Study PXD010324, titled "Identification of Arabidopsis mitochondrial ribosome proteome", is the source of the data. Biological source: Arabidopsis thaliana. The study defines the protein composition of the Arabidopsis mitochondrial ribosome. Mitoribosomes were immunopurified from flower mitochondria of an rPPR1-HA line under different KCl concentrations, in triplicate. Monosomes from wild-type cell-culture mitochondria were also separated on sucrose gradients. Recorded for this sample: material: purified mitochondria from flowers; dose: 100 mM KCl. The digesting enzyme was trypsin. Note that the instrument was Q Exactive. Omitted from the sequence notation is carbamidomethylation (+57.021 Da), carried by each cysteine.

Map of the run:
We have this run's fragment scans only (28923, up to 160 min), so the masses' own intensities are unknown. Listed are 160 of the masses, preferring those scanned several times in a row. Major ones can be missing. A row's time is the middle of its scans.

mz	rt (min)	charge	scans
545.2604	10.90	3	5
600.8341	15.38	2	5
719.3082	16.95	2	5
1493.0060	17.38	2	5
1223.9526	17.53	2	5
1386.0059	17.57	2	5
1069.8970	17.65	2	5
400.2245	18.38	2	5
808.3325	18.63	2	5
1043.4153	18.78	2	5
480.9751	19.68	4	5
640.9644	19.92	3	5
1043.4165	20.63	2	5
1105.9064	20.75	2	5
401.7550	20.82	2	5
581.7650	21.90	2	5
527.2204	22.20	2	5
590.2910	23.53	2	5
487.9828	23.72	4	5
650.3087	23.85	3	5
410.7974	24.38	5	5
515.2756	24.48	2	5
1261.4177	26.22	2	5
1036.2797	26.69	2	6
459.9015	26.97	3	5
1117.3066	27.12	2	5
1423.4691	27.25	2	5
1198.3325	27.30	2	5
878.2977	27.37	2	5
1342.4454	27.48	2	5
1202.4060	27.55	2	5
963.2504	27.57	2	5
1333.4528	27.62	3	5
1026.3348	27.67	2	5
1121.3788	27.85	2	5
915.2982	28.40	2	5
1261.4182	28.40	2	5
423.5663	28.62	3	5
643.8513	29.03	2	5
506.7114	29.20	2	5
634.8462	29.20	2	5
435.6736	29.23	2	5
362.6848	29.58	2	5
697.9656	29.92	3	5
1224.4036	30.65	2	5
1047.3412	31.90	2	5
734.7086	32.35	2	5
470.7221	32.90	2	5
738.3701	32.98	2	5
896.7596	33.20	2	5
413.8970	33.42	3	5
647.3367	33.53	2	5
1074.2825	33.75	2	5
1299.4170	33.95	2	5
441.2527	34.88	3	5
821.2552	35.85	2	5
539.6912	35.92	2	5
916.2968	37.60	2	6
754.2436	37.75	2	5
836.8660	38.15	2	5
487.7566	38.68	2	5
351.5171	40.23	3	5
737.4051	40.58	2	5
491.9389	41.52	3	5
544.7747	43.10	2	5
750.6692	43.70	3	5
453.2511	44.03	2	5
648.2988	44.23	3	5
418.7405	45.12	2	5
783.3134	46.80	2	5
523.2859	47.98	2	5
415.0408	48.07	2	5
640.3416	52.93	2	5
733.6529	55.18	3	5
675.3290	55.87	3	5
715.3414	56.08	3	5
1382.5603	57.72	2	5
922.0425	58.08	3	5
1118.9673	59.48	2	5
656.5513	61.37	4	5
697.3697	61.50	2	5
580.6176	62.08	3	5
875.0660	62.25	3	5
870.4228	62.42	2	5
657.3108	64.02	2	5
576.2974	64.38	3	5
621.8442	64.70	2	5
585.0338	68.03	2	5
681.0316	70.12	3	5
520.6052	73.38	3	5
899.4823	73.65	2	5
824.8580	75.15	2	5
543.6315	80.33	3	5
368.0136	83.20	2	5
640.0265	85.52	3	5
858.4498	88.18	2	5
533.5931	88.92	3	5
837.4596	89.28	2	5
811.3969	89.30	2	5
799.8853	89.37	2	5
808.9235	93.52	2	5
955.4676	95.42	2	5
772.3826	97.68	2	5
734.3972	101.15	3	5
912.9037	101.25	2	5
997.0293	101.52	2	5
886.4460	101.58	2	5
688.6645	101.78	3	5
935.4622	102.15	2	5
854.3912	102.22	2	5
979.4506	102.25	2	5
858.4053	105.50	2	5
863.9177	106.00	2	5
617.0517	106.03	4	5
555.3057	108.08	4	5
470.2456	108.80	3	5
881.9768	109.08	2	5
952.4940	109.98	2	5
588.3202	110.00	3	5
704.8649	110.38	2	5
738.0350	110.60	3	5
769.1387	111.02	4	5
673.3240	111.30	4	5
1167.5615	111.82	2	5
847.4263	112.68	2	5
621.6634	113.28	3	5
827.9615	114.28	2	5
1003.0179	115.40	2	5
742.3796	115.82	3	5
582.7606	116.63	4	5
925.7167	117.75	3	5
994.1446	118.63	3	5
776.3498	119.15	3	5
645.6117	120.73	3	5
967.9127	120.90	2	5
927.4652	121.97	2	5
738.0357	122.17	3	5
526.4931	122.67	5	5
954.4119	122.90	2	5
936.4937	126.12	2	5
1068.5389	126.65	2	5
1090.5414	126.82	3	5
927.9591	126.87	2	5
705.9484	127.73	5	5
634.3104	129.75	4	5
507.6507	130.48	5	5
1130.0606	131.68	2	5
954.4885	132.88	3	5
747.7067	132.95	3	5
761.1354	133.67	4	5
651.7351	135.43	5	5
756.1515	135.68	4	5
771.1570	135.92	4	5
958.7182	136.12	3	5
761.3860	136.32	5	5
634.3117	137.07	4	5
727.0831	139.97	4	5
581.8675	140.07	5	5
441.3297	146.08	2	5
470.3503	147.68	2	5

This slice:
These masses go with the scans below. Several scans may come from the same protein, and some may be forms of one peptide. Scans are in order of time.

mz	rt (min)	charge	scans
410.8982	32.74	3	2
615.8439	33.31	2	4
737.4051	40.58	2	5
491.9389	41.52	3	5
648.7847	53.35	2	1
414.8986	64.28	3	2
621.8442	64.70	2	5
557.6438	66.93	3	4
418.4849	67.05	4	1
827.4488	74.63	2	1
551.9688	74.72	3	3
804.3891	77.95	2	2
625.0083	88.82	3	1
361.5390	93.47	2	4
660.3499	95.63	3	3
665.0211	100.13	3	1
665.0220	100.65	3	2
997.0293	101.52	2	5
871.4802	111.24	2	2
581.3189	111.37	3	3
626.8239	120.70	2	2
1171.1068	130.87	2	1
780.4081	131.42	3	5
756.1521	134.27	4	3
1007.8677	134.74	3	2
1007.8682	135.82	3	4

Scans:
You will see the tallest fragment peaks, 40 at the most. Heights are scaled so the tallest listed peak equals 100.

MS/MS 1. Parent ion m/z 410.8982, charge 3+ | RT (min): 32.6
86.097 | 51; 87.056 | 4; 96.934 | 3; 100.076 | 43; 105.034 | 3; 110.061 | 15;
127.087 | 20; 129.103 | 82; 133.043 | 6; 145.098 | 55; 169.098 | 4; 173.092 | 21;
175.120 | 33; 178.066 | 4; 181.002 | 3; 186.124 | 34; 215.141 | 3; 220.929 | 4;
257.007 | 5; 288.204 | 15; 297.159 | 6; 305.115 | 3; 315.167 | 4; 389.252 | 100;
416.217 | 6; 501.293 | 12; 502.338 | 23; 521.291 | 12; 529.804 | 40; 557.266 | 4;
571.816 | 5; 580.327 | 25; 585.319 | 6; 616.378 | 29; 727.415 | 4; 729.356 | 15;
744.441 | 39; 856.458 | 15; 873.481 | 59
Explained peaks: y(1) (175.120), y(2) (288.204), y(3) (389.252), y(4) (502.338), y(5) (616.378), y(6) (744.441), y(7) (873.481), y(8)++ (501.293), y(9)++ (529.804), y(10)++ (580.327), b(2) (173.092), b(7) (729.356), y(3)-H2O++ (186.124), y(6)-NH3 (727.415), y(7)-NH3 (856.458), y(9)-NH3++ (521.291), y(10)-NH3++ (571.816), a(2) (145.098), internal IT (215.141), internal GKE-H2O (297.159), internal GKE (315.167), internal TGKE (416.217), L/I immonium (86.097), N immonium (87.056)
Suggested sequence: ATGKEQNITIR [very strong]

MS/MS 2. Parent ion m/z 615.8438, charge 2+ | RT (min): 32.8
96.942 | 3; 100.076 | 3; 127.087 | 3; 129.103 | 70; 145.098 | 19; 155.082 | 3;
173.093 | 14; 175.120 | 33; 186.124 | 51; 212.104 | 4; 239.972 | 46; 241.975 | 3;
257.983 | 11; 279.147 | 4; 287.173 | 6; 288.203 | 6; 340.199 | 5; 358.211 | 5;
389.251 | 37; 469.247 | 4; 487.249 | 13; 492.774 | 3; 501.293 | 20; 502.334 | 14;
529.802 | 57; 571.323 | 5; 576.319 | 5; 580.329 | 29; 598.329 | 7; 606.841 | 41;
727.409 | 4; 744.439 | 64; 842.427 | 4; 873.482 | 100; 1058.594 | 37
Same neutral mass as scan 1, at another charge and at about the same time. Recurring here: that scan's y(2), y(3), y(4), y(6), y(7), y(8)++, y(9)++ and y(10)++.
Explained peaks: y(1) (175.120), y(2) (288.203), y(3) (389.251), y(4) (502.334), y(6) (744.439), y(7) (873.482), y(8)++ (501.293), y(9) (1058.594), y(9)++ (529.802), y(10)++ (580.329), b(2) (173.093), b(4) (358.211), b(5) (487.249), b(8) (842.427), y(6)-NH3 (727.409), y(8)-NH3++ (492.774), y(10)-H2O++ (571.323), b(2)-H2O (155.082), b(3)-H2O (212.104), b(4)-H2O (340.199), b(5)-H2O (469.247), a(2) (145.098), precursor-H2O++ (606.841), internal GK (186.124), internal TGK (287.173)
Suggested sequence: ATGKEQNITIR [very strong]

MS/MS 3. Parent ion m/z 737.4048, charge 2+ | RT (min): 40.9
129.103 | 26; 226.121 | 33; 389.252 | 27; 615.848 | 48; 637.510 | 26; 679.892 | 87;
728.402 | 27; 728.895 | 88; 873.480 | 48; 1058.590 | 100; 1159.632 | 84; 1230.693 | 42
Relative to scan 2, the neutral mass is about 243.12 Da heavier. The peaks in common include scan 2's y(3), y(7) and y(9).
Explained peaks: y(3) (389.252), y(7) (873.480), y(9) (1058.590), y(10) (1159.632), y(11) (1230.693), y(11)++ (615.848), y(12)++ (679.892), b(2)-H2O (226.121), precursor-H2O++ (728.402), precursor-NH3++ (728.895)
Suggested sequence: DKATGKEQNITIR [very strong]

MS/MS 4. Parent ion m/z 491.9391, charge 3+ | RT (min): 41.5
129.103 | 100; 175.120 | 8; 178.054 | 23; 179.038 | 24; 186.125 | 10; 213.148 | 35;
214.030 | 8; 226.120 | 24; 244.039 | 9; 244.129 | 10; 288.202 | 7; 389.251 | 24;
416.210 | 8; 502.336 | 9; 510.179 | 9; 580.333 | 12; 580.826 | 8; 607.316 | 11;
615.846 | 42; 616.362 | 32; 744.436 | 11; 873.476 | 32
Same neutral mass as scan 3, at another charge. Shared peaks include that scan's y(3), y(7) and y(11)++.
Explained peaks: y(1) (175.120), y(2) (288.202), y(3) (389.251), y(4) (502.336), y(6) (744.436), y(7) (873.476), y(10)++ (580.333), y(11)++ (615.846), b(2) (244.129), b(4) (416.210), y(3)-H2O++ (186.125), b(2)-H2O (226.120)
Suggested sequence: DKATGKEQNITIR [very strong]

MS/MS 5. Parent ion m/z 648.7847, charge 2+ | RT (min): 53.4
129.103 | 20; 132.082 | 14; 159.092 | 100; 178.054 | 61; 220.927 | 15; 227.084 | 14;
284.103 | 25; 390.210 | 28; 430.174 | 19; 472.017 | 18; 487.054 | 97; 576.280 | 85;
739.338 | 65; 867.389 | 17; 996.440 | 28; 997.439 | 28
Explained peaks: y(4) (390.210), y(6) (576.280), y(7) (739.338), y(8) (867.389), y(9) (996.440), b(3) (430.174), b(2)-NH3 (284.103), W immonium (159.092), y(9) iso1 (997.439)
Suggested sequence: WNEQYGEGGTR [very strong]

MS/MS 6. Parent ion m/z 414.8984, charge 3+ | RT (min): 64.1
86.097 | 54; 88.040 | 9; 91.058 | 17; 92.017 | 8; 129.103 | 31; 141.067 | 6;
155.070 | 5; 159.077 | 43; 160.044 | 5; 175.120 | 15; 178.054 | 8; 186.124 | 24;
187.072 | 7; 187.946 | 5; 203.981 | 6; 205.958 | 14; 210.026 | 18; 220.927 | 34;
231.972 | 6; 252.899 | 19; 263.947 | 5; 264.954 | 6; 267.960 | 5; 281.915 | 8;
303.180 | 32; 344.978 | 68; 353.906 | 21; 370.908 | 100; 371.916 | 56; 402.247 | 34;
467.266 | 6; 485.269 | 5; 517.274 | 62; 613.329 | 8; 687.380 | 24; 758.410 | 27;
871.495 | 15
Explained peaks: y(1) (175.120), y(2) (303.180), y(3) (402.247), y(4) (517.274), y(6) (687.380), y(7) (758.410), y(8) (871.495), b(2) (187.072), b(5) (485.269), b(7) (613.329), b(5)-H2O (467.266), a(1) (88.040), a(2) (159.077), internal GK (186.124), L/I immonium (86.097)
Suggested sequence: DAGKIAGLDVQR [very strong]

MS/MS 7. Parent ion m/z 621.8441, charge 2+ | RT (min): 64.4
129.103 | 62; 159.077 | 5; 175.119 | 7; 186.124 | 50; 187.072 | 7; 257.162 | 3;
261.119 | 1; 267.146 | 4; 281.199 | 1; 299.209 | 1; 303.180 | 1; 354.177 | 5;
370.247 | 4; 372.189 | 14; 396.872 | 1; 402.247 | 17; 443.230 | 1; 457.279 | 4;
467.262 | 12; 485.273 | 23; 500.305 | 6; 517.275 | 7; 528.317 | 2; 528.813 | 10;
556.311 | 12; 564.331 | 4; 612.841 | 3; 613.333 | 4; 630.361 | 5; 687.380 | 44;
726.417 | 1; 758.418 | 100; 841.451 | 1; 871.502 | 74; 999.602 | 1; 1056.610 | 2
Same neutral mass as scan 6, at another charge and at about the same time. The peaks in common include scan 6's b(7), y(1), y(2), y(3), y(4), y(6), y(7) and y(8).
Explained peaks: y(1) (175.119), y(2) (303.180), y(3) (402.247), y(4) (517.275), y(5) (630.361), y(6) (687.380), y(7) (758.418), y(8) (871.502), y(9) (999.602), y(9)++ (500.305), y(10) (1056.610), y(10)++ (528.813), y(11)++ (564.331), b(2) (187.072), b(4) (372.189), b(5) (485.273), b(6) (556.311), b(7) (613.333), b(8) (726.417), b(9) (841.451), b(4)-H2O (354.177), b(5)-H2O (467.262), a(2) (159.077), a(5) (457.279), a(6) (528.317), precursor-H2O++ (612.841), internal GK (186.124), internal AGK (257.162), internal GKI (299.209), internal AGKI (370.247)
Suggested sequence: DAGKIAGLDVQR [very strong]

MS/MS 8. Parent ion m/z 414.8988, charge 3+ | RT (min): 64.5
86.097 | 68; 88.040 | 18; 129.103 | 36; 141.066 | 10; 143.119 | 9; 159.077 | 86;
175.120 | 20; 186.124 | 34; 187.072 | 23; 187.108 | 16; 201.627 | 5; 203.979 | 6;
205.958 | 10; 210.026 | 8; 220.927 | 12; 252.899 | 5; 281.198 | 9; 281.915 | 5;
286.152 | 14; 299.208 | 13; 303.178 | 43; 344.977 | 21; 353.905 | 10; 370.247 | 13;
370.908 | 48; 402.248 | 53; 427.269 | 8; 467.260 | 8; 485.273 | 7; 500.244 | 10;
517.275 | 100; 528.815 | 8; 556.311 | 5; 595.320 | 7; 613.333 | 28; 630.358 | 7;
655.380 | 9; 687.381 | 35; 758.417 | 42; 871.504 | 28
The same neutral mass as scan 7, at another charge and at about the same time. Recurring here: that scan's y(2), y(3), y(4), y(5), y(6), y(7), y(8) and y(10)++.
Explained peaks: y(1) (175.120), y(2) (303.178), y(3) (402.248), y(3)++ (201.627), y(4) (517.275), y(5) (630.358), y(6) (687.381), y(7) (758.417), y(8) (871.504), y(10)++ (528.815), b(2) (187.072), b(5) (485.273), b(6) (556.311), b(7) (613.333), y(2)-NH3 (286.152), y(4)-NH3 (500.244), b(5)-H2O (467.260), b(7)-H2O (595.320), a(1) (88.040), a(2) (159.077), internal GK (186.124), internal GKI (299.208), internal AGKI (370.247), L/I immonium (86.097)
Suggested sequence: DAGKIAGLDVQR [very strong]

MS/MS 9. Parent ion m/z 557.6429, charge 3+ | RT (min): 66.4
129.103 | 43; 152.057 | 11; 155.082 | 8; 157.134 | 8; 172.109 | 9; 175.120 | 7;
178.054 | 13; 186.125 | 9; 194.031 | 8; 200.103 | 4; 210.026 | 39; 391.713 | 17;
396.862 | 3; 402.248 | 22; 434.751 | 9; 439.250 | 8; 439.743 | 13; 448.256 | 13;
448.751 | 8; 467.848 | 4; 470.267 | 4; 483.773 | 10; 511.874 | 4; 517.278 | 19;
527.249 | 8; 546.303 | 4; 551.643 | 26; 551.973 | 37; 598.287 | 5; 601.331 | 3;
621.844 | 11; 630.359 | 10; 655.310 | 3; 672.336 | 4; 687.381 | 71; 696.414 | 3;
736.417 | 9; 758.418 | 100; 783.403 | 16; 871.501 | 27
Compared with scan 8, the neutral mass is about 428.23 Da heavier. Shared peaks include scan 8's y(1), y(3), y(4), y(5), y(6), y(7) and y(8).
Explained peaks: y(1) (175.120), y(3) (402.248), y(4) (517.278), y(5) (630.359), y(6) (687.381), y(7) (758.418), y(8) (871.501), y(12)++ (621.844), y(14)++ (736.417), b(2) (200.103), b(7) (672.336), b(5)-NH3 (527.249), b(6)-NH3 (598.287), b(7)-NH3 (655.310), b(8)-NH3 (783.403), b(8)-H2O++ (391.713), b(9)-H2O++ (448.256), b(9)-NH3++ (448.751), b(10)-H2O++ (483.773), a(2) (172.109), precursor-H2O+++ (551.643), precursor-NH3+++ (551.973), internal GK (186.125)
Suggested sequence: QATKDAGKIAGLDVQR [very strong]

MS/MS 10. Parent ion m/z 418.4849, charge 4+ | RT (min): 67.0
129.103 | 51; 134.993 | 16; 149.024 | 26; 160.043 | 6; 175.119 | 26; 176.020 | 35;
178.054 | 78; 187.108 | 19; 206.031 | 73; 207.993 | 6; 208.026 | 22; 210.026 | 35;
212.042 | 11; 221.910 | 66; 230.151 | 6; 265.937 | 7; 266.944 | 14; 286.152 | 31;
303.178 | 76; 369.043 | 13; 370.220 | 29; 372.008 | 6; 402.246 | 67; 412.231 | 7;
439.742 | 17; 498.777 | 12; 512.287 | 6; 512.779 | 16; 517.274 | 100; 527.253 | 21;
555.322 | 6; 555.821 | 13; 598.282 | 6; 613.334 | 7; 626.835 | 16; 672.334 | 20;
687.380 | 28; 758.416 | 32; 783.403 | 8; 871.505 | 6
Same neutral mass as scan 9, in a different charge state. The peaks in common include that scan's b(7), y(1), y(3), y(4), y(6), y(7) and y(8).
Explained peaks: y(1) (175.119), y(2) (303.178), y(3) (402.246), y(4) (517.274), y(6) (687.380), y(7) (758.416), y(8) (871.505), b(7) (672.334), y(2)-NH3 (286.152), y(5)-NH3 (613.334), y(11)-H2O++ (555.322), y(11)-NH3++ (555.821), b(5)-NH3 (527.253), b(6)-NH3 (598.282), b(8)-NH3 (783.403), b(11)-H2O++ (512.287), b(11)-NH3++ (512.779), b(13)-NH3++ (626.835), internal TK (230.151)
Suggested sequence: QATKDAGKIAGLDVQR [very strong]

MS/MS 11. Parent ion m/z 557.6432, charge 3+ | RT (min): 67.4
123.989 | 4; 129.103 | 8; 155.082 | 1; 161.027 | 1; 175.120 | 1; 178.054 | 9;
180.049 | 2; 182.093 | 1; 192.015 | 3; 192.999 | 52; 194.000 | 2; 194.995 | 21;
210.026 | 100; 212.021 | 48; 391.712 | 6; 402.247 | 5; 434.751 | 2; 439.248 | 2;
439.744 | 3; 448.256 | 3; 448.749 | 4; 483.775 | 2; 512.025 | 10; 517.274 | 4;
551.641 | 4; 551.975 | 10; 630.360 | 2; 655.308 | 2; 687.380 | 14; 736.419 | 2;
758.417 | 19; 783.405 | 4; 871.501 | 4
Same precursor as scan 9. The peaks in common include that scan's y(1), y(3), y(4), y(5), y(6), y(7), y(8) and y(14)++.
Explained peaks: y(1) (175.120), y(3) (402.247), y(4) (517.274), y(5) (630.360), y(6) (687.380), y(7) (758.417), y(8) (871.501), y(14)++ (736.419), b(2)-H2O (182.093), b(7)-NH3 (655.308), b(8)-NH3 (783.405), b(8)-H2O++ (391.712), b(9)-H2O++ (448.256), b(9)-NH3++ (448.749), b(10)-H2O++ (483.775), precursor-H2O+++ (551.641), precursor-NH3+++ (551.975)
Suggested sequence: QATKDAGKIAGLDVQR [very strong]

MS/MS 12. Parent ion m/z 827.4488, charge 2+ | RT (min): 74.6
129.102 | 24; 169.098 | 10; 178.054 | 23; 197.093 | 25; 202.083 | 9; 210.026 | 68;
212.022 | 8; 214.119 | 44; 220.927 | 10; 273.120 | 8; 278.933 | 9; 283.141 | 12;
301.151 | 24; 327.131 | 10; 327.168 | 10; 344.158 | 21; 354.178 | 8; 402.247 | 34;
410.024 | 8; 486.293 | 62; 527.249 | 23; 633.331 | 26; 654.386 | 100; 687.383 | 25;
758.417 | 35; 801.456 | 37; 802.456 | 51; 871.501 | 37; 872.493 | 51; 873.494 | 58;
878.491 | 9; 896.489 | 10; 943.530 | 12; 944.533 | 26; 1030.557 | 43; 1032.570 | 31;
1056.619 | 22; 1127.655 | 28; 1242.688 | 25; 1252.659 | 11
Compared with scan 9, the neutral mass is about 17.02 Da lighter. Shared peaks include scan 9's y(3), y(6), y(7) and y(8).
Explained peaks: y(3) (402.247), y(6) (687.383), y(7) (758.417), y(8) (871.501), y(10) (1056.619), y(11) (1127.655), y(12) (1242.688), b(5) (527.249), b(9) (896.489), b(13) (1252.659)
Suggested sequence: [-17.0265]-QATKDAGKIAGLDVQR [strong]

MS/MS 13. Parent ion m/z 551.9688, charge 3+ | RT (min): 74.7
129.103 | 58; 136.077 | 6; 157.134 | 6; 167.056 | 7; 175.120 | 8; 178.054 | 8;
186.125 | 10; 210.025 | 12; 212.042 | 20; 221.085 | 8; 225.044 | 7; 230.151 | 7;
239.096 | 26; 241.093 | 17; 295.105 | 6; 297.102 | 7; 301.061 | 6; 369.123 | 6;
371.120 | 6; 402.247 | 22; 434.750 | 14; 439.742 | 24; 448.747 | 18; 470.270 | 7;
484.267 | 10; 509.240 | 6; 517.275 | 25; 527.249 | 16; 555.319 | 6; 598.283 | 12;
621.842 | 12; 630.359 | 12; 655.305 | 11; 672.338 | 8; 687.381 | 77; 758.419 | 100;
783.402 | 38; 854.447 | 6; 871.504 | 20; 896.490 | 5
The same neutral mass as scan 12, in a different charge state and at about the same time. Recurring here: scan 12's b(5), b(9), y(3), y(6), y(7) and y(8).
Explained peaks: y(1) (175.120), y(3) (402.247), y(4) (517.275), y(5) (630.359), y(6) (687.381), y(7) (758.419), y(8) (871.504), y(12)++ (621.842), b(5) (527.249), b(6) (598.283), b(7) (655.305), b(8) (783.402), b(9) (896.490), b(9)++ (448.747), b(10)++ (484.267), b(5)-H2O (509.240), b(9)-H2O++ (439.742), internal GK (186.125), internal TK (230.151)
Suggested sequence: [-17.0265]-QATKDAGKIAGLDVQR [very strong]

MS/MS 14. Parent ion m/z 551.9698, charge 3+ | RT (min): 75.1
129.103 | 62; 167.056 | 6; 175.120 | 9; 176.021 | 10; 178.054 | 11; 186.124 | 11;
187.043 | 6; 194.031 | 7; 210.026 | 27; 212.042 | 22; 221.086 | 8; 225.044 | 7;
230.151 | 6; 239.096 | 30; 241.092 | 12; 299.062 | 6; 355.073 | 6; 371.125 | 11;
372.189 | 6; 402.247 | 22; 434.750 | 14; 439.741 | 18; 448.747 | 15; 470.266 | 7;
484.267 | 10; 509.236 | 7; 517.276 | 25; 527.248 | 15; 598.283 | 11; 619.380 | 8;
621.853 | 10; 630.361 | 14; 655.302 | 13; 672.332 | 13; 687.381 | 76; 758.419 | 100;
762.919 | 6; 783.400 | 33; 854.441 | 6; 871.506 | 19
The same precursor as scan 13 and at about the same time. Shared peaks include that scan's y(1), y(3), y(4), y(5), y(6), y(7), y(8) and y(12)++.
Explained peaks: y(1) (175.120), y(3) (402.247), y(4) (517.276), y(5) (630.361), y(6) (687.381), y(7) (758.419), y(8) (871.506), y(12)++ (621.853), b(5) (527.248), b(6) (598.283), b(7) (655.302), b(8) (783.400), b(9)++ (448.747), b(10)++ (484.267), b(5)-H2O (509.236), b(9)-H2O++ (439.741), internal GK (186.124), internal TK (230.151), internal KDAG (372.189)
Suggested sequence: [-17.0265]-QATKDAGKIAGLDVQR [very strong]

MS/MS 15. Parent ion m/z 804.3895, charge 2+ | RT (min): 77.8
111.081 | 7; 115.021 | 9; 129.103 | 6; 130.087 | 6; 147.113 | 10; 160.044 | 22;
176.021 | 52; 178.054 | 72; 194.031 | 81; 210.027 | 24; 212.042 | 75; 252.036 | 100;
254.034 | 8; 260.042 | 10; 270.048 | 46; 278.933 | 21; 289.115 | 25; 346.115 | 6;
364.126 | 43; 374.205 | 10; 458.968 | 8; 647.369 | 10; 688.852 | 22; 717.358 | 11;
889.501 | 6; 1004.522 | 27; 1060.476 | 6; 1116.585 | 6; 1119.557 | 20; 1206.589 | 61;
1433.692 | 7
Explained peaks: y(1) (147.113), y(5) (647.369), y(7) (889.501), y(8) (1004.522), y(9) (1119.557), y(10) (1206.589), y(12)++ (688.852), y(13) (1433.692), y(13)++ (717.358), b(4) (289.115), y(1)-H2O (129.103), y(1)-NH3 (130.087)
Suggested sequence: SSGGLSDDEINRMVK [very strong]

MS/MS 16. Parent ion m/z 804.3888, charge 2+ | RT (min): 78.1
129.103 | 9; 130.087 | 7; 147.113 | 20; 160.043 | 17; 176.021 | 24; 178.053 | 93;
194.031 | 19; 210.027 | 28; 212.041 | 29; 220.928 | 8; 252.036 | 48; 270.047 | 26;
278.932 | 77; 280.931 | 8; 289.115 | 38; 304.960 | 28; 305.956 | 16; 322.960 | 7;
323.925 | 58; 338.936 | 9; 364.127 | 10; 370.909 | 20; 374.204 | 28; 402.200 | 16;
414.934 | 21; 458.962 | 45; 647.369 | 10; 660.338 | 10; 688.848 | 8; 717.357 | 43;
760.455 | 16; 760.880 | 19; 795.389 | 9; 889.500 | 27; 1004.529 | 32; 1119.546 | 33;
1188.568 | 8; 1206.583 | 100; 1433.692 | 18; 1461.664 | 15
The same precursor as scan 15 and at about the same time. Recurring here: that scan's y(5), y(7), y(8), y(9), y(10), y(12)++, y(13) and y(13)++.
Explained peaks: y(1) (147.113), y(5) (647.369), y(6) (760.455), y(7) (889.500), y(8) (1004.529), y(9) (1119.546), y(10) (1206.583), y(11)++ (660.338), y(12)++ (688.848), y(13) (1433.692), y(13)++ (717.357), y(14)++ (760.880), b(4) (289.115), b(5) (402.200), b(14) (1461.664), y(1)-H2O (129.103), y(1)-NH3 (130.087), y(10)-H2O (1188.568), a(5) (374.204), precursor-H2O++ (795.389)
Suggested sequence: SSGGLSDDEINRMVK [very strong]

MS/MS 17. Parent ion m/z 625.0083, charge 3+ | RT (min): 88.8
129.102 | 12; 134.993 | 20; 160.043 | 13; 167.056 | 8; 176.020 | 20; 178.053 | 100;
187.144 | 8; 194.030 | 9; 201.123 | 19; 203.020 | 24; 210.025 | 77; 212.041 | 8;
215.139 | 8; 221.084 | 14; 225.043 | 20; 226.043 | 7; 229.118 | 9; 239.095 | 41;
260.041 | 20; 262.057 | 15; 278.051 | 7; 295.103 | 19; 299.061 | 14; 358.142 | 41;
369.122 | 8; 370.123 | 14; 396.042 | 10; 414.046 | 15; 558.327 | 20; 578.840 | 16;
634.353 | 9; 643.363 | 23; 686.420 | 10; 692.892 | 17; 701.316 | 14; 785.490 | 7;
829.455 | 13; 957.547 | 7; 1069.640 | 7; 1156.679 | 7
Explained peaks: y(7) (829.455), y(8) (957.547), b(6) (701.316)
Suggested sequence: RSDNIDLTKDNLALQR via the M+1 peak [weak]

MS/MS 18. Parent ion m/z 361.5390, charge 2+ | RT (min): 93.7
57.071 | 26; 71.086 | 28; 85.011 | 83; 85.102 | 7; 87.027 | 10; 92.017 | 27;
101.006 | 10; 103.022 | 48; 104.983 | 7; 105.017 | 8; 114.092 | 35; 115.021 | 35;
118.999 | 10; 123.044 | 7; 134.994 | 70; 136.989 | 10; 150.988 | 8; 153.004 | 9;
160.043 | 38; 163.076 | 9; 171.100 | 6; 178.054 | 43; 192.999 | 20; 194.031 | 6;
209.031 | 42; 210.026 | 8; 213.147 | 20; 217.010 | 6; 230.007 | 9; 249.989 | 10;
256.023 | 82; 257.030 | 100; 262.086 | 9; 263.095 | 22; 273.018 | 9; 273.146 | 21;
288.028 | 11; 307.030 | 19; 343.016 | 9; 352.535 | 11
Explained peaks: none made
Suggested sequence: no peptide assigned

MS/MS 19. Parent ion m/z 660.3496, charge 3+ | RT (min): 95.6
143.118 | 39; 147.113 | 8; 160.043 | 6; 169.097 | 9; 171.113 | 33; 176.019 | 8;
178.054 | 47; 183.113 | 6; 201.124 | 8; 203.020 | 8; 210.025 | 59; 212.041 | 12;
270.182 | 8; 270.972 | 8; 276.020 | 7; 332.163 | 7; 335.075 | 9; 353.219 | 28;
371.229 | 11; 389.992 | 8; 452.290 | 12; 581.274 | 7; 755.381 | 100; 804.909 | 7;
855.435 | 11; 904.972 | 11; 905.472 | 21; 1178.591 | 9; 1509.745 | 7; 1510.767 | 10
Explained peaks: y(1) (147.113), y(10) (1178.591), y(13) (1509.745), y(13)++ (755.381), y(14)++ (804.909), y(15)++ (855.435), y(16)++ (904.972), b(2) (171.113), b(3) (270.182), b(4) (371.229), b(4)-H2O (353.219), b(5)-H2O (452.290), a(2) (143.118), internal PA (169.097), internal VT-H2O (183.113), internal VT (201.124), internal PAY (332.163), y(16)++ iso1 (905.472)
Suggested sequence: AVVTVPAYFNDAQRQATK [strong]

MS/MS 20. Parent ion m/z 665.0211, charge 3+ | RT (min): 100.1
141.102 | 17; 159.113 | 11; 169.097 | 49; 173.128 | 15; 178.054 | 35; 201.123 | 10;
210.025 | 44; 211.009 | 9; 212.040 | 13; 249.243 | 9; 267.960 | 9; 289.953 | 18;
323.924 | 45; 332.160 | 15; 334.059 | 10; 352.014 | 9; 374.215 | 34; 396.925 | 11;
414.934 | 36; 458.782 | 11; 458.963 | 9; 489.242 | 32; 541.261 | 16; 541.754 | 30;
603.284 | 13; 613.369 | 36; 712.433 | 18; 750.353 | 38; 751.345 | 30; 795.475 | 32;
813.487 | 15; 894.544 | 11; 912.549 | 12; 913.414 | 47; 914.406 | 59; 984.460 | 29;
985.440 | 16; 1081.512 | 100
Explained peaks: y(3) (374.215), y(4) (489.242), y(5) (603.284), y(6) (750.353), y(7) (913.414), y(8) (984.460), y(9) (1081.512), y(9)++ (541.261), b(2) (201.123), b(6) (613.369), b(7) (712.433), b(8) (813.487), b(9) (912.549), b(8)-H2O (795.475), b(9)-H2O (894.544), a(2) (173.128), internal PA-CO (141.102), internal PA (169.097), internal PAY (332.160)
Suggested sequence: SINKAVVTVPAYFNDAQR [very strong]

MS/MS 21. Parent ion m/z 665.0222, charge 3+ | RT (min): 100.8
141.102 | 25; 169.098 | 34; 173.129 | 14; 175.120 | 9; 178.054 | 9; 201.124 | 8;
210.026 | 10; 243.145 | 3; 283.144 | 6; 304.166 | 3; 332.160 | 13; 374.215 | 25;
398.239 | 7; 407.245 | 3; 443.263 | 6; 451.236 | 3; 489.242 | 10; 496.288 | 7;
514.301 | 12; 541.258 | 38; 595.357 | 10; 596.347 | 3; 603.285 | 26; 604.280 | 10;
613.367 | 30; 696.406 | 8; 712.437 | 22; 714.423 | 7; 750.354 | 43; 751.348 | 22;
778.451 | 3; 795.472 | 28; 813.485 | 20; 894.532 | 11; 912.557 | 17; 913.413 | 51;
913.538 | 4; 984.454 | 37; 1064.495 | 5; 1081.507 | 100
The same precursor as scan 20. Recurring here: scan 20's y(3), y(4), y(5), y(6), y(7), y(8), y(9) and y(9)++.
Explained peaks: y(1) (175.120), y(3) (374.215), y(4) (489.242), y(5) (603.285), y(6) (750.354), y(7) (913.413), y(8) (984.454), y(9) (1081.507), y(9)++ (541.258), b(2) (201.124), b(4) (443.263), b(5) (514.301), b(6) (613.367), b(7) (712.437), b(8) (813.485), b(8)++ (407.245), b(9) (912.557), b(5)-H2O (496.288), b(6)-H2O (595.357), b(6)-NH3 (596.347), b(8)-H2O (795.472), b(8)-H2O++ (398.239), a(2) (173.129), internal PA-CO (141.102), internal PA (169.098), internal NK (243.145), internal PAY (332.160)
Suggested sequence: SINKAVVTVPAYFNDAQR [very strong]

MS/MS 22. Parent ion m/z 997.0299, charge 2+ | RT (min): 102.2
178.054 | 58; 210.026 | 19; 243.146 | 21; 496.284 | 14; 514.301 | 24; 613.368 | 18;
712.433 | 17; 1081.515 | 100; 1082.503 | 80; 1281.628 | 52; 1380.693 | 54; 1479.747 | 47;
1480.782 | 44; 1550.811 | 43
Same neutral mass as scan 21, in a different charge state. The peaks in common include scan 21's b(5), b(6), b(7) and y(9).
Explained peaks: y(9) (1081.515), y(11) (1281.628), y(12) (1380.693), y(13) (1479.747), y(14) (1550.811), b(5) (514.301), b(6) (613.368), b(7) (712.433), b(5)-H2O (496.284), internal NK (243.146)
Suggested sequence: SINKAVVTVPAYFNDAQR [strong]

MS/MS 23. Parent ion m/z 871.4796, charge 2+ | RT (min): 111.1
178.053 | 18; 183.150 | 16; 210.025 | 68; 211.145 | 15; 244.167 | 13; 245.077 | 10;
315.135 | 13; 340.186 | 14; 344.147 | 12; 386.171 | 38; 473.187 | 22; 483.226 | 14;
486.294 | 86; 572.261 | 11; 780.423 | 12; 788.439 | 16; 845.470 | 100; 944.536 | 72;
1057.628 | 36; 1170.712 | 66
Explained peaks: y(2) (244.167), y(7) (788.439), y(8) (845.470), y(9) (944.536), y(10) (1057.628), y(11) (1170.712), b(3) (344.147), b(4) (473.187), b(5) (572.261), b(7)-H2O (780.423), internal DE (245.077)
Suggested sequence: EVDEVLLVGGMTRVPK [very strong]

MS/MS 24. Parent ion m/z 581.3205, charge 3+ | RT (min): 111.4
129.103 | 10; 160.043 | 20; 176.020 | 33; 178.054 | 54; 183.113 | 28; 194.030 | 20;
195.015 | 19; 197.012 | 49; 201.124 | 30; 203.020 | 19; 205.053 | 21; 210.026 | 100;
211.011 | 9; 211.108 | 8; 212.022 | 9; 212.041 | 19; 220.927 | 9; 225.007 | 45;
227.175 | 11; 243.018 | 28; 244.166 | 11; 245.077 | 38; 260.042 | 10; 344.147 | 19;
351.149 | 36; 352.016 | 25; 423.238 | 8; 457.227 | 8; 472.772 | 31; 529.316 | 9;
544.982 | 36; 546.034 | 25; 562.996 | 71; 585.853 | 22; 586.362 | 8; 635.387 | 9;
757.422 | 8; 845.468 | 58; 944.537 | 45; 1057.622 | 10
The same neutral mass as scan 23, at another charge and at about the same time. The peaks in common include that scan's b(3), y(2), y(8), y(9) and y(10).
Explained peaks: y(2) (244.166), y(8) (845.468), y(8)++ (423.238), y(9) (944.537), y(9)++ (472.772), y(10) (1057.622), y(10)++ (529.316), y(11)++ (585.853), y(12)++ (635.387), y(14)++ (757.422), b(3) (344.147), y(1)-H2O (129.103), b(2)-H2O (211.108), a(2) (201.124), internal DEVL (457.227)
Suggested sequence: EVDEVLLVGGMTRVPK [very strong]

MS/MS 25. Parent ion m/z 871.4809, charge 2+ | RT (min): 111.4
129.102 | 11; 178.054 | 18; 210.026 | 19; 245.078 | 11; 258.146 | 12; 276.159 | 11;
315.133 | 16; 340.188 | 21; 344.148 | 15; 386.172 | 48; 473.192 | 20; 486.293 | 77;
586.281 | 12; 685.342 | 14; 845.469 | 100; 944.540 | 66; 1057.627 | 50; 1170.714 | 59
The same precursor as scan 23 and at about the same time. Shared peaks include that scan's b(3), b(4), y(8), y(9), y(10) and y(11).
Explained peaks: y(8) (845.469), y(9) (944.540), y(10) (1057.627), y(11) (1170.714), b(3) (344.148), b(4) (473.192), b(6) (685.342), y(1)-H2O (129.102), internal DE (245.078)
Suggested sequence: EVDEVLLVGGMTRVPK [strong]

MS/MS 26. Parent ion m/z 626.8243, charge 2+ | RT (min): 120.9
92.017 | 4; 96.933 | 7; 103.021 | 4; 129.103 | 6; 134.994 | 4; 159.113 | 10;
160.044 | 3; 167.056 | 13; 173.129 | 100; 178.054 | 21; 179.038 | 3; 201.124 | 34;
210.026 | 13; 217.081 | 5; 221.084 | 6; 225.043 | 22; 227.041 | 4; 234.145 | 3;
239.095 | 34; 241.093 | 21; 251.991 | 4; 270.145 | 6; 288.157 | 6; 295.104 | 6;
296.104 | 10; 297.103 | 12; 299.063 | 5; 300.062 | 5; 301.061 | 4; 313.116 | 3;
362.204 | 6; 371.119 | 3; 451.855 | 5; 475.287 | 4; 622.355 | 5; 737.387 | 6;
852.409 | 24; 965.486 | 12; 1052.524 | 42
Explained peaks: y(2) (234.145), y(3) (362.204), y(4) (475.287), y(5) (622.355), y(6) (737.387), y(7) (852.409), y(8) (965.486), y(9) (1052.524), b(2) (201.124), b(3) (288.157), y(1)-H2O (129.103), b(3)-H2O (270.145), a(2) (173.129)
Suggested sequence: SLSLDDFIQSK [very strong]

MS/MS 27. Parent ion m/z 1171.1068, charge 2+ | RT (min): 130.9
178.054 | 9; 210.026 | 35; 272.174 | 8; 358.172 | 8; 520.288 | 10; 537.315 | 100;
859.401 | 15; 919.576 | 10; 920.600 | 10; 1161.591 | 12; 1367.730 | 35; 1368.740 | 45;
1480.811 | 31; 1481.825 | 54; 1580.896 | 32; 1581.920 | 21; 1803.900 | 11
Explained peaks: y(2) (272.174), y(5) (537.315), y(9) (919.576), y(13) (1367.730), y(14) (1480.811), b(8) (859.401), y(5)-NH3 (520.288), precursor-NH3++ (1161.591), internal DNK (358.172), y(13) iso1 (1368.740), y(14) iso1 (1481.825)
Suggested sequence: EMAADNKVLGEFDLVGIPPAPR via the M+2 peak [weak]

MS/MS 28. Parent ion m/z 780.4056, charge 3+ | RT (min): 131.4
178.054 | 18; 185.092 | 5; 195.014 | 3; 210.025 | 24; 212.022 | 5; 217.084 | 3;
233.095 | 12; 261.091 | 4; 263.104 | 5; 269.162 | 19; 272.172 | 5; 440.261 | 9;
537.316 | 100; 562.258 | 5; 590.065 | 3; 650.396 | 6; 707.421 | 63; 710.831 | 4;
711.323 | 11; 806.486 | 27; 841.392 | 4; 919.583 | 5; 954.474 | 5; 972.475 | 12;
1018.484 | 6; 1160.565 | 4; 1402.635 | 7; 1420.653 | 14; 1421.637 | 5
Explained peaks: y(2) (272.172), y(4) (440.261), y(5) (537.316), y(5)++ (269.162), y(6) (650.396), y(7) (707.421), y(8) (806.486), y(9) (919.583), b(2) (261.091), b(9) (972.475), b(13) (1420.653), b(13)++ (710.831), b(8)-H2O (841.392), b(9)-H2O (954.474), b(13)-H2O (1402.635), a(2) (233.095), internal FD (263.104)
Suggested sequence: EMAADNKVLGEFDLVGIPPAPR [strong]

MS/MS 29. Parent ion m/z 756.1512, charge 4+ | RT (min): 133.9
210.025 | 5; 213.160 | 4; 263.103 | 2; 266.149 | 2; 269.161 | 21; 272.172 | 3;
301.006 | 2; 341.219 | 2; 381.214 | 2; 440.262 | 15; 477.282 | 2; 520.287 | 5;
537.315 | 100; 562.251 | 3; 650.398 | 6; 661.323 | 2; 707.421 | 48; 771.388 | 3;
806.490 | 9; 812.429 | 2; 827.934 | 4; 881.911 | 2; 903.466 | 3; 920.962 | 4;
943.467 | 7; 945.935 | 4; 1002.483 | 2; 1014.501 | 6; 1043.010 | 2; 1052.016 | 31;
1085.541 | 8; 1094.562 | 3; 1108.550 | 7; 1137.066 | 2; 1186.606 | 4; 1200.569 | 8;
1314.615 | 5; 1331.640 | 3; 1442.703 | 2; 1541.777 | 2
Compared with scan 28, this peptide measures about 682.38 Da heavier. Recurring here: scan 28's y(2), y(4), y(5), y(5)++, y(6), y(7) and y(8). Moved by the same mass, divided by the ion's charge: that scan's b(2) to 943.467 (b(8) here), b(13)++ to 1052.016 (b(19)++ here).
Explained peaks: y(2) (272.172), y(4) (440.262), y(5) (537.315), y(5)++ (269.161), y(6) (650.398), y(7) (707.421), y(8) (806.490), b(2) (213.160), b(3) (341.219), b(7) (812.429), b(8) (943.467), b(9) (1014.501), b(10) (1085.541), b(11) (1200.569), b(12) (1314.615), b(13) (1442.703), b(14) (1541.777), b(14)++ (771.388), b(15)++ (827.934), b(17)++ (920.962), b(19)++ (1052.016), b(20)++ (1108.550), b(22)++ (1186.606), y(5)-NH3 (520.287), b(4)-NH3 (381.214), b(19)-H2O++ (1043.010), internal FD (263.103), internal PPA (266.149)
Suggested sequence: VLQGEREMAADNKVLGEFDLVGIPPAPR [very strong]

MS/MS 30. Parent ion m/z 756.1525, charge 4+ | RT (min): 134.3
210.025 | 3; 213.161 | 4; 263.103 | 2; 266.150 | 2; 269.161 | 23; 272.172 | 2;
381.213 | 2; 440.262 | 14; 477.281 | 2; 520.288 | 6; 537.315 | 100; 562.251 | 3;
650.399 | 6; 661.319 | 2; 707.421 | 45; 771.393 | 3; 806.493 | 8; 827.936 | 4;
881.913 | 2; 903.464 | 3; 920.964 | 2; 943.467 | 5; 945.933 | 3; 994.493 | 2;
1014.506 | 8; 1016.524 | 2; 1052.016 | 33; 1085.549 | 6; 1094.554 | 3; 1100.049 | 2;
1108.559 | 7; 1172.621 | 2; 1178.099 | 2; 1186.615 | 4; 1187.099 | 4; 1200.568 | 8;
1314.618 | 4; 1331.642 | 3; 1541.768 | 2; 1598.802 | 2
Same precursor as scan 29 and at about the same time. Recurring here: that scan's b(22)++, y(2), y(4), y(5), y(5)++, y(6), y(7) and y(8).
Explained peaks: y(2) (272.172), y(4) (440.262), y(5) (537.315), y(5)++ (269.161), y(6) (650.399), y(7) (707.421), y(8) (806.493), b(2) (213.161), b(8) (943.467), b(9) (1014.506), b(10) (1085.549), b(11) (1200.568), b(12) (1314.618), b(14) (1541.768), b(14)++ (771.393), b(15)++ (827.936), b(17)++ (920.964), b(18)++ (994.493), b(19)++ (1052.016), b(20)++ (1108.559), b(22)++ (1186.615), y(5)-NH3 (520.288), b(4)-NH3 (381.213), b(20)-NH3++ (1100.049), b(22)-NH3++ (1178.099), internal FD (263.103), internal PPA (266.150)
Suggested sequence: VLQGEREMAADNKVLGEFDLVGIPPAPR [very strong]

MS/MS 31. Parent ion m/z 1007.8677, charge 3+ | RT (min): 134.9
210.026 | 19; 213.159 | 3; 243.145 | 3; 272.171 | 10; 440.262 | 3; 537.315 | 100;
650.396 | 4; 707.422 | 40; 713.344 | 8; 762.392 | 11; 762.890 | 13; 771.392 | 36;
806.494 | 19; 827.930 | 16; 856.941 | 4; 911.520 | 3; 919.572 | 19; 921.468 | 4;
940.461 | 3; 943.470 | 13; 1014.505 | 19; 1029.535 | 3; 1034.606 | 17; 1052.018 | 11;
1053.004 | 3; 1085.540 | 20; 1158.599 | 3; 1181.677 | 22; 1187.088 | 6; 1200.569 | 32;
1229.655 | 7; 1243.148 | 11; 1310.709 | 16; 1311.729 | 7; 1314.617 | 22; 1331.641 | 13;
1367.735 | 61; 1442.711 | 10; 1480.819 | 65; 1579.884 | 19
Same neutral mass as scan 30, at another charge. The peaks in common include scan 30's b(15)++, b(19)++, y(2), y(4), y(5), y(6), y(7) and y(8).
Explained peaks: y(2) (272.171), y(4) (440.262), y(5) (537.315), y(6) (650.396), y(7) (707.422), y(8) (806.494), y(9) (919.572), y(10) (1034.606), y(11) (1181.677), y(12) (1310.709), y(13) (1367.735), y(14) (1480.819), y(15) (1579.884), y(17)++ (911.520), b(2) (213.159), b(8) (943.470), b(9) (1014.505), b(10) (1085.540), b(11) (1200.569), b(12) (1314.617), b(13) (1442.711), b(14)++ (771.392), b(15)++ (827.930), b(19)++ (1052.018), b(23)++ (1243.148), b(13)-NH3++ (713.344), b(14)-H2O++ (762.392), b(14)-NH3++ (762.890), internal NK (243.145)
Suggested sequence: VLQGEREMAADNKVLGEFDLVGIPPAPR [very strong]

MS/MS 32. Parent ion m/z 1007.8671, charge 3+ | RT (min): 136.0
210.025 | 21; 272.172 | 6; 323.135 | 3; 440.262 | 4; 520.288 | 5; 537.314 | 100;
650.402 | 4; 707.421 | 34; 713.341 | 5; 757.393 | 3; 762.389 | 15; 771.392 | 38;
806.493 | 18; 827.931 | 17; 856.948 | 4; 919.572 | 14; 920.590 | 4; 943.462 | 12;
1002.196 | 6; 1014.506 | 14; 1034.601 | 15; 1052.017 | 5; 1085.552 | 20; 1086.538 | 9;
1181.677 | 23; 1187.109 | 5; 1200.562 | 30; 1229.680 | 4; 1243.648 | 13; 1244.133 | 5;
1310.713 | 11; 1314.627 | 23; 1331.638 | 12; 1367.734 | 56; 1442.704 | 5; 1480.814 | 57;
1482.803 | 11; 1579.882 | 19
The same neutral mass as scan 30, in a different charge state, but 2 min later. The peaks in common include scan 30's b(15)++, b(19)++, y(2), y(4), y(5), y(6), y(7) and y(8).
Explained peaks: y(2) (272.172), y(4) (440.262), y(5) (537.314), y(6) (650.402), y(7) (707.421), y(8) (806.493), y(9) (919.572), y(10) (1034.601), y(11) (1181.677), y(12) (1310.713), y(13) (1367.734), y(14) (1480.814), y(15) (1579.882), b(8) (943.462), b(9) (1014.506), b(10) (1085.552), b(11) (1200.562), b(12) (1314.627), b(13) (1442.704), b(14)++ (771.392), b(15)++ (827.931), b(19)++ (1052.017), y(5)-NH3 (520.288), b(13)-NH3++ (713.341), b(14)-H2O++ (762.389), precursor-NH3+++ (1002.196)
Suggested sequence: VLQGEREMAADNKVLGEFDLVGIPPAPR [very strong]

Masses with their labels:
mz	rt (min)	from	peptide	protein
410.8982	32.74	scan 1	ATGKEQNITIR	HSP70-9
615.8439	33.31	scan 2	ATGKEQNITIR	HSP70-9
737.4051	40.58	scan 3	DKATGKEQNITIR	HSP70-9
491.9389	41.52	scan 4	DKATGKEQNITIR	HSP70-9
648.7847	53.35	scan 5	WNEQYGEGGTR	a variant or close relative of AAA+ ATPase domain-containing protein (A0A178W6M4)
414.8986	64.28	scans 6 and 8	DAGKIAGLDVQR	HSP70-9
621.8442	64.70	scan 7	DAGKIAGLDVQR	HSP70-9
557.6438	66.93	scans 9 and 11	QATKDAGKIAGLDVQR	HSP70-9
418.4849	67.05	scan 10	QATKDAGKIAGLDVQR	HSP70-9
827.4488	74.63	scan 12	[-17.0265]-QATKDAGKIAGLDVQR	HSP70-9
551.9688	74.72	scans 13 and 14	[-17.0265]-QATKDAGKIAGLDVQR	HSP70-9
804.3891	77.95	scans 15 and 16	SSGGLSDDEINRMVK	HSP70-9
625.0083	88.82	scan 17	RSDNIDLTKDNLALQR via the M+1 peak (uncertain)	HSP70-9, if the peptide is right
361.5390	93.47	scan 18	unassigned	-
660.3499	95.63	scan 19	AVVTVPAYFNDAQRQATK	HSP70-9 (or a close relative)
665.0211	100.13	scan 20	SINKAVVTVPAYFNDAQR	HSP70-9
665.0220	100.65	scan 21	SINKAVVTVPAYFNDAQR	HSP70-9
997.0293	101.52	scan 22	SINKAVVTVPAYFNDAQR	HSP70-9
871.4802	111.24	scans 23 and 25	EVDEVLLVGGMTRVPK	HSP70-9 (or a close relative)
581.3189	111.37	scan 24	EVDEVLLVGGMTRVPK	HSP70-9 (or a close relative)
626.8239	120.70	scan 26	SLSLDDFIQSK	AAA+ ATPase domain-containing protein (A0A178W6M4)
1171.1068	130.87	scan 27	EMAADNKVLGEFDLVGIPPAPR via the M+2 peak (uncertain)	HSP70-9, if the peptide is right
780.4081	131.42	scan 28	EMAADNKVLGEFDLVGIPPAPR	HSP70-9
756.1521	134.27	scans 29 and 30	VLQGEREMAADNKVLGEFDLVGIPPAPR	HSP70-9
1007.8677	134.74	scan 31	VLQGEREMAADNKVLGEFDLVGIPPAPR	HSP70-9
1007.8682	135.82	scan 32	VLQGEREMAADNKVLGEFDLVGIPPAPR	HSP70-9

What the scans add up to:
- Scans 1, 2, 3, 4, 6, 7, 8, 9, 10, 11, 12, 13, 14, 15, 16, 19, 20, 21, 22, 23, 24, 25, 28, 29, 30, 31 and 32: 10 peptides of Heat shock 70 kDa protein 9, mitochondrial (HSP70-9, Q8GUM2). These scans cover residues 184-217, 377-392, 484-511 and 534-561 of its 682 residues. 2 of the peptides could also come from a close relative. Scans 17 and 27 may belong here too.
- Scans 5 and 26: 2 peptides of AAA+ ATPase domain-containing protein (AXX17_At1g44380, A0A178W6M4) or of its close relatives.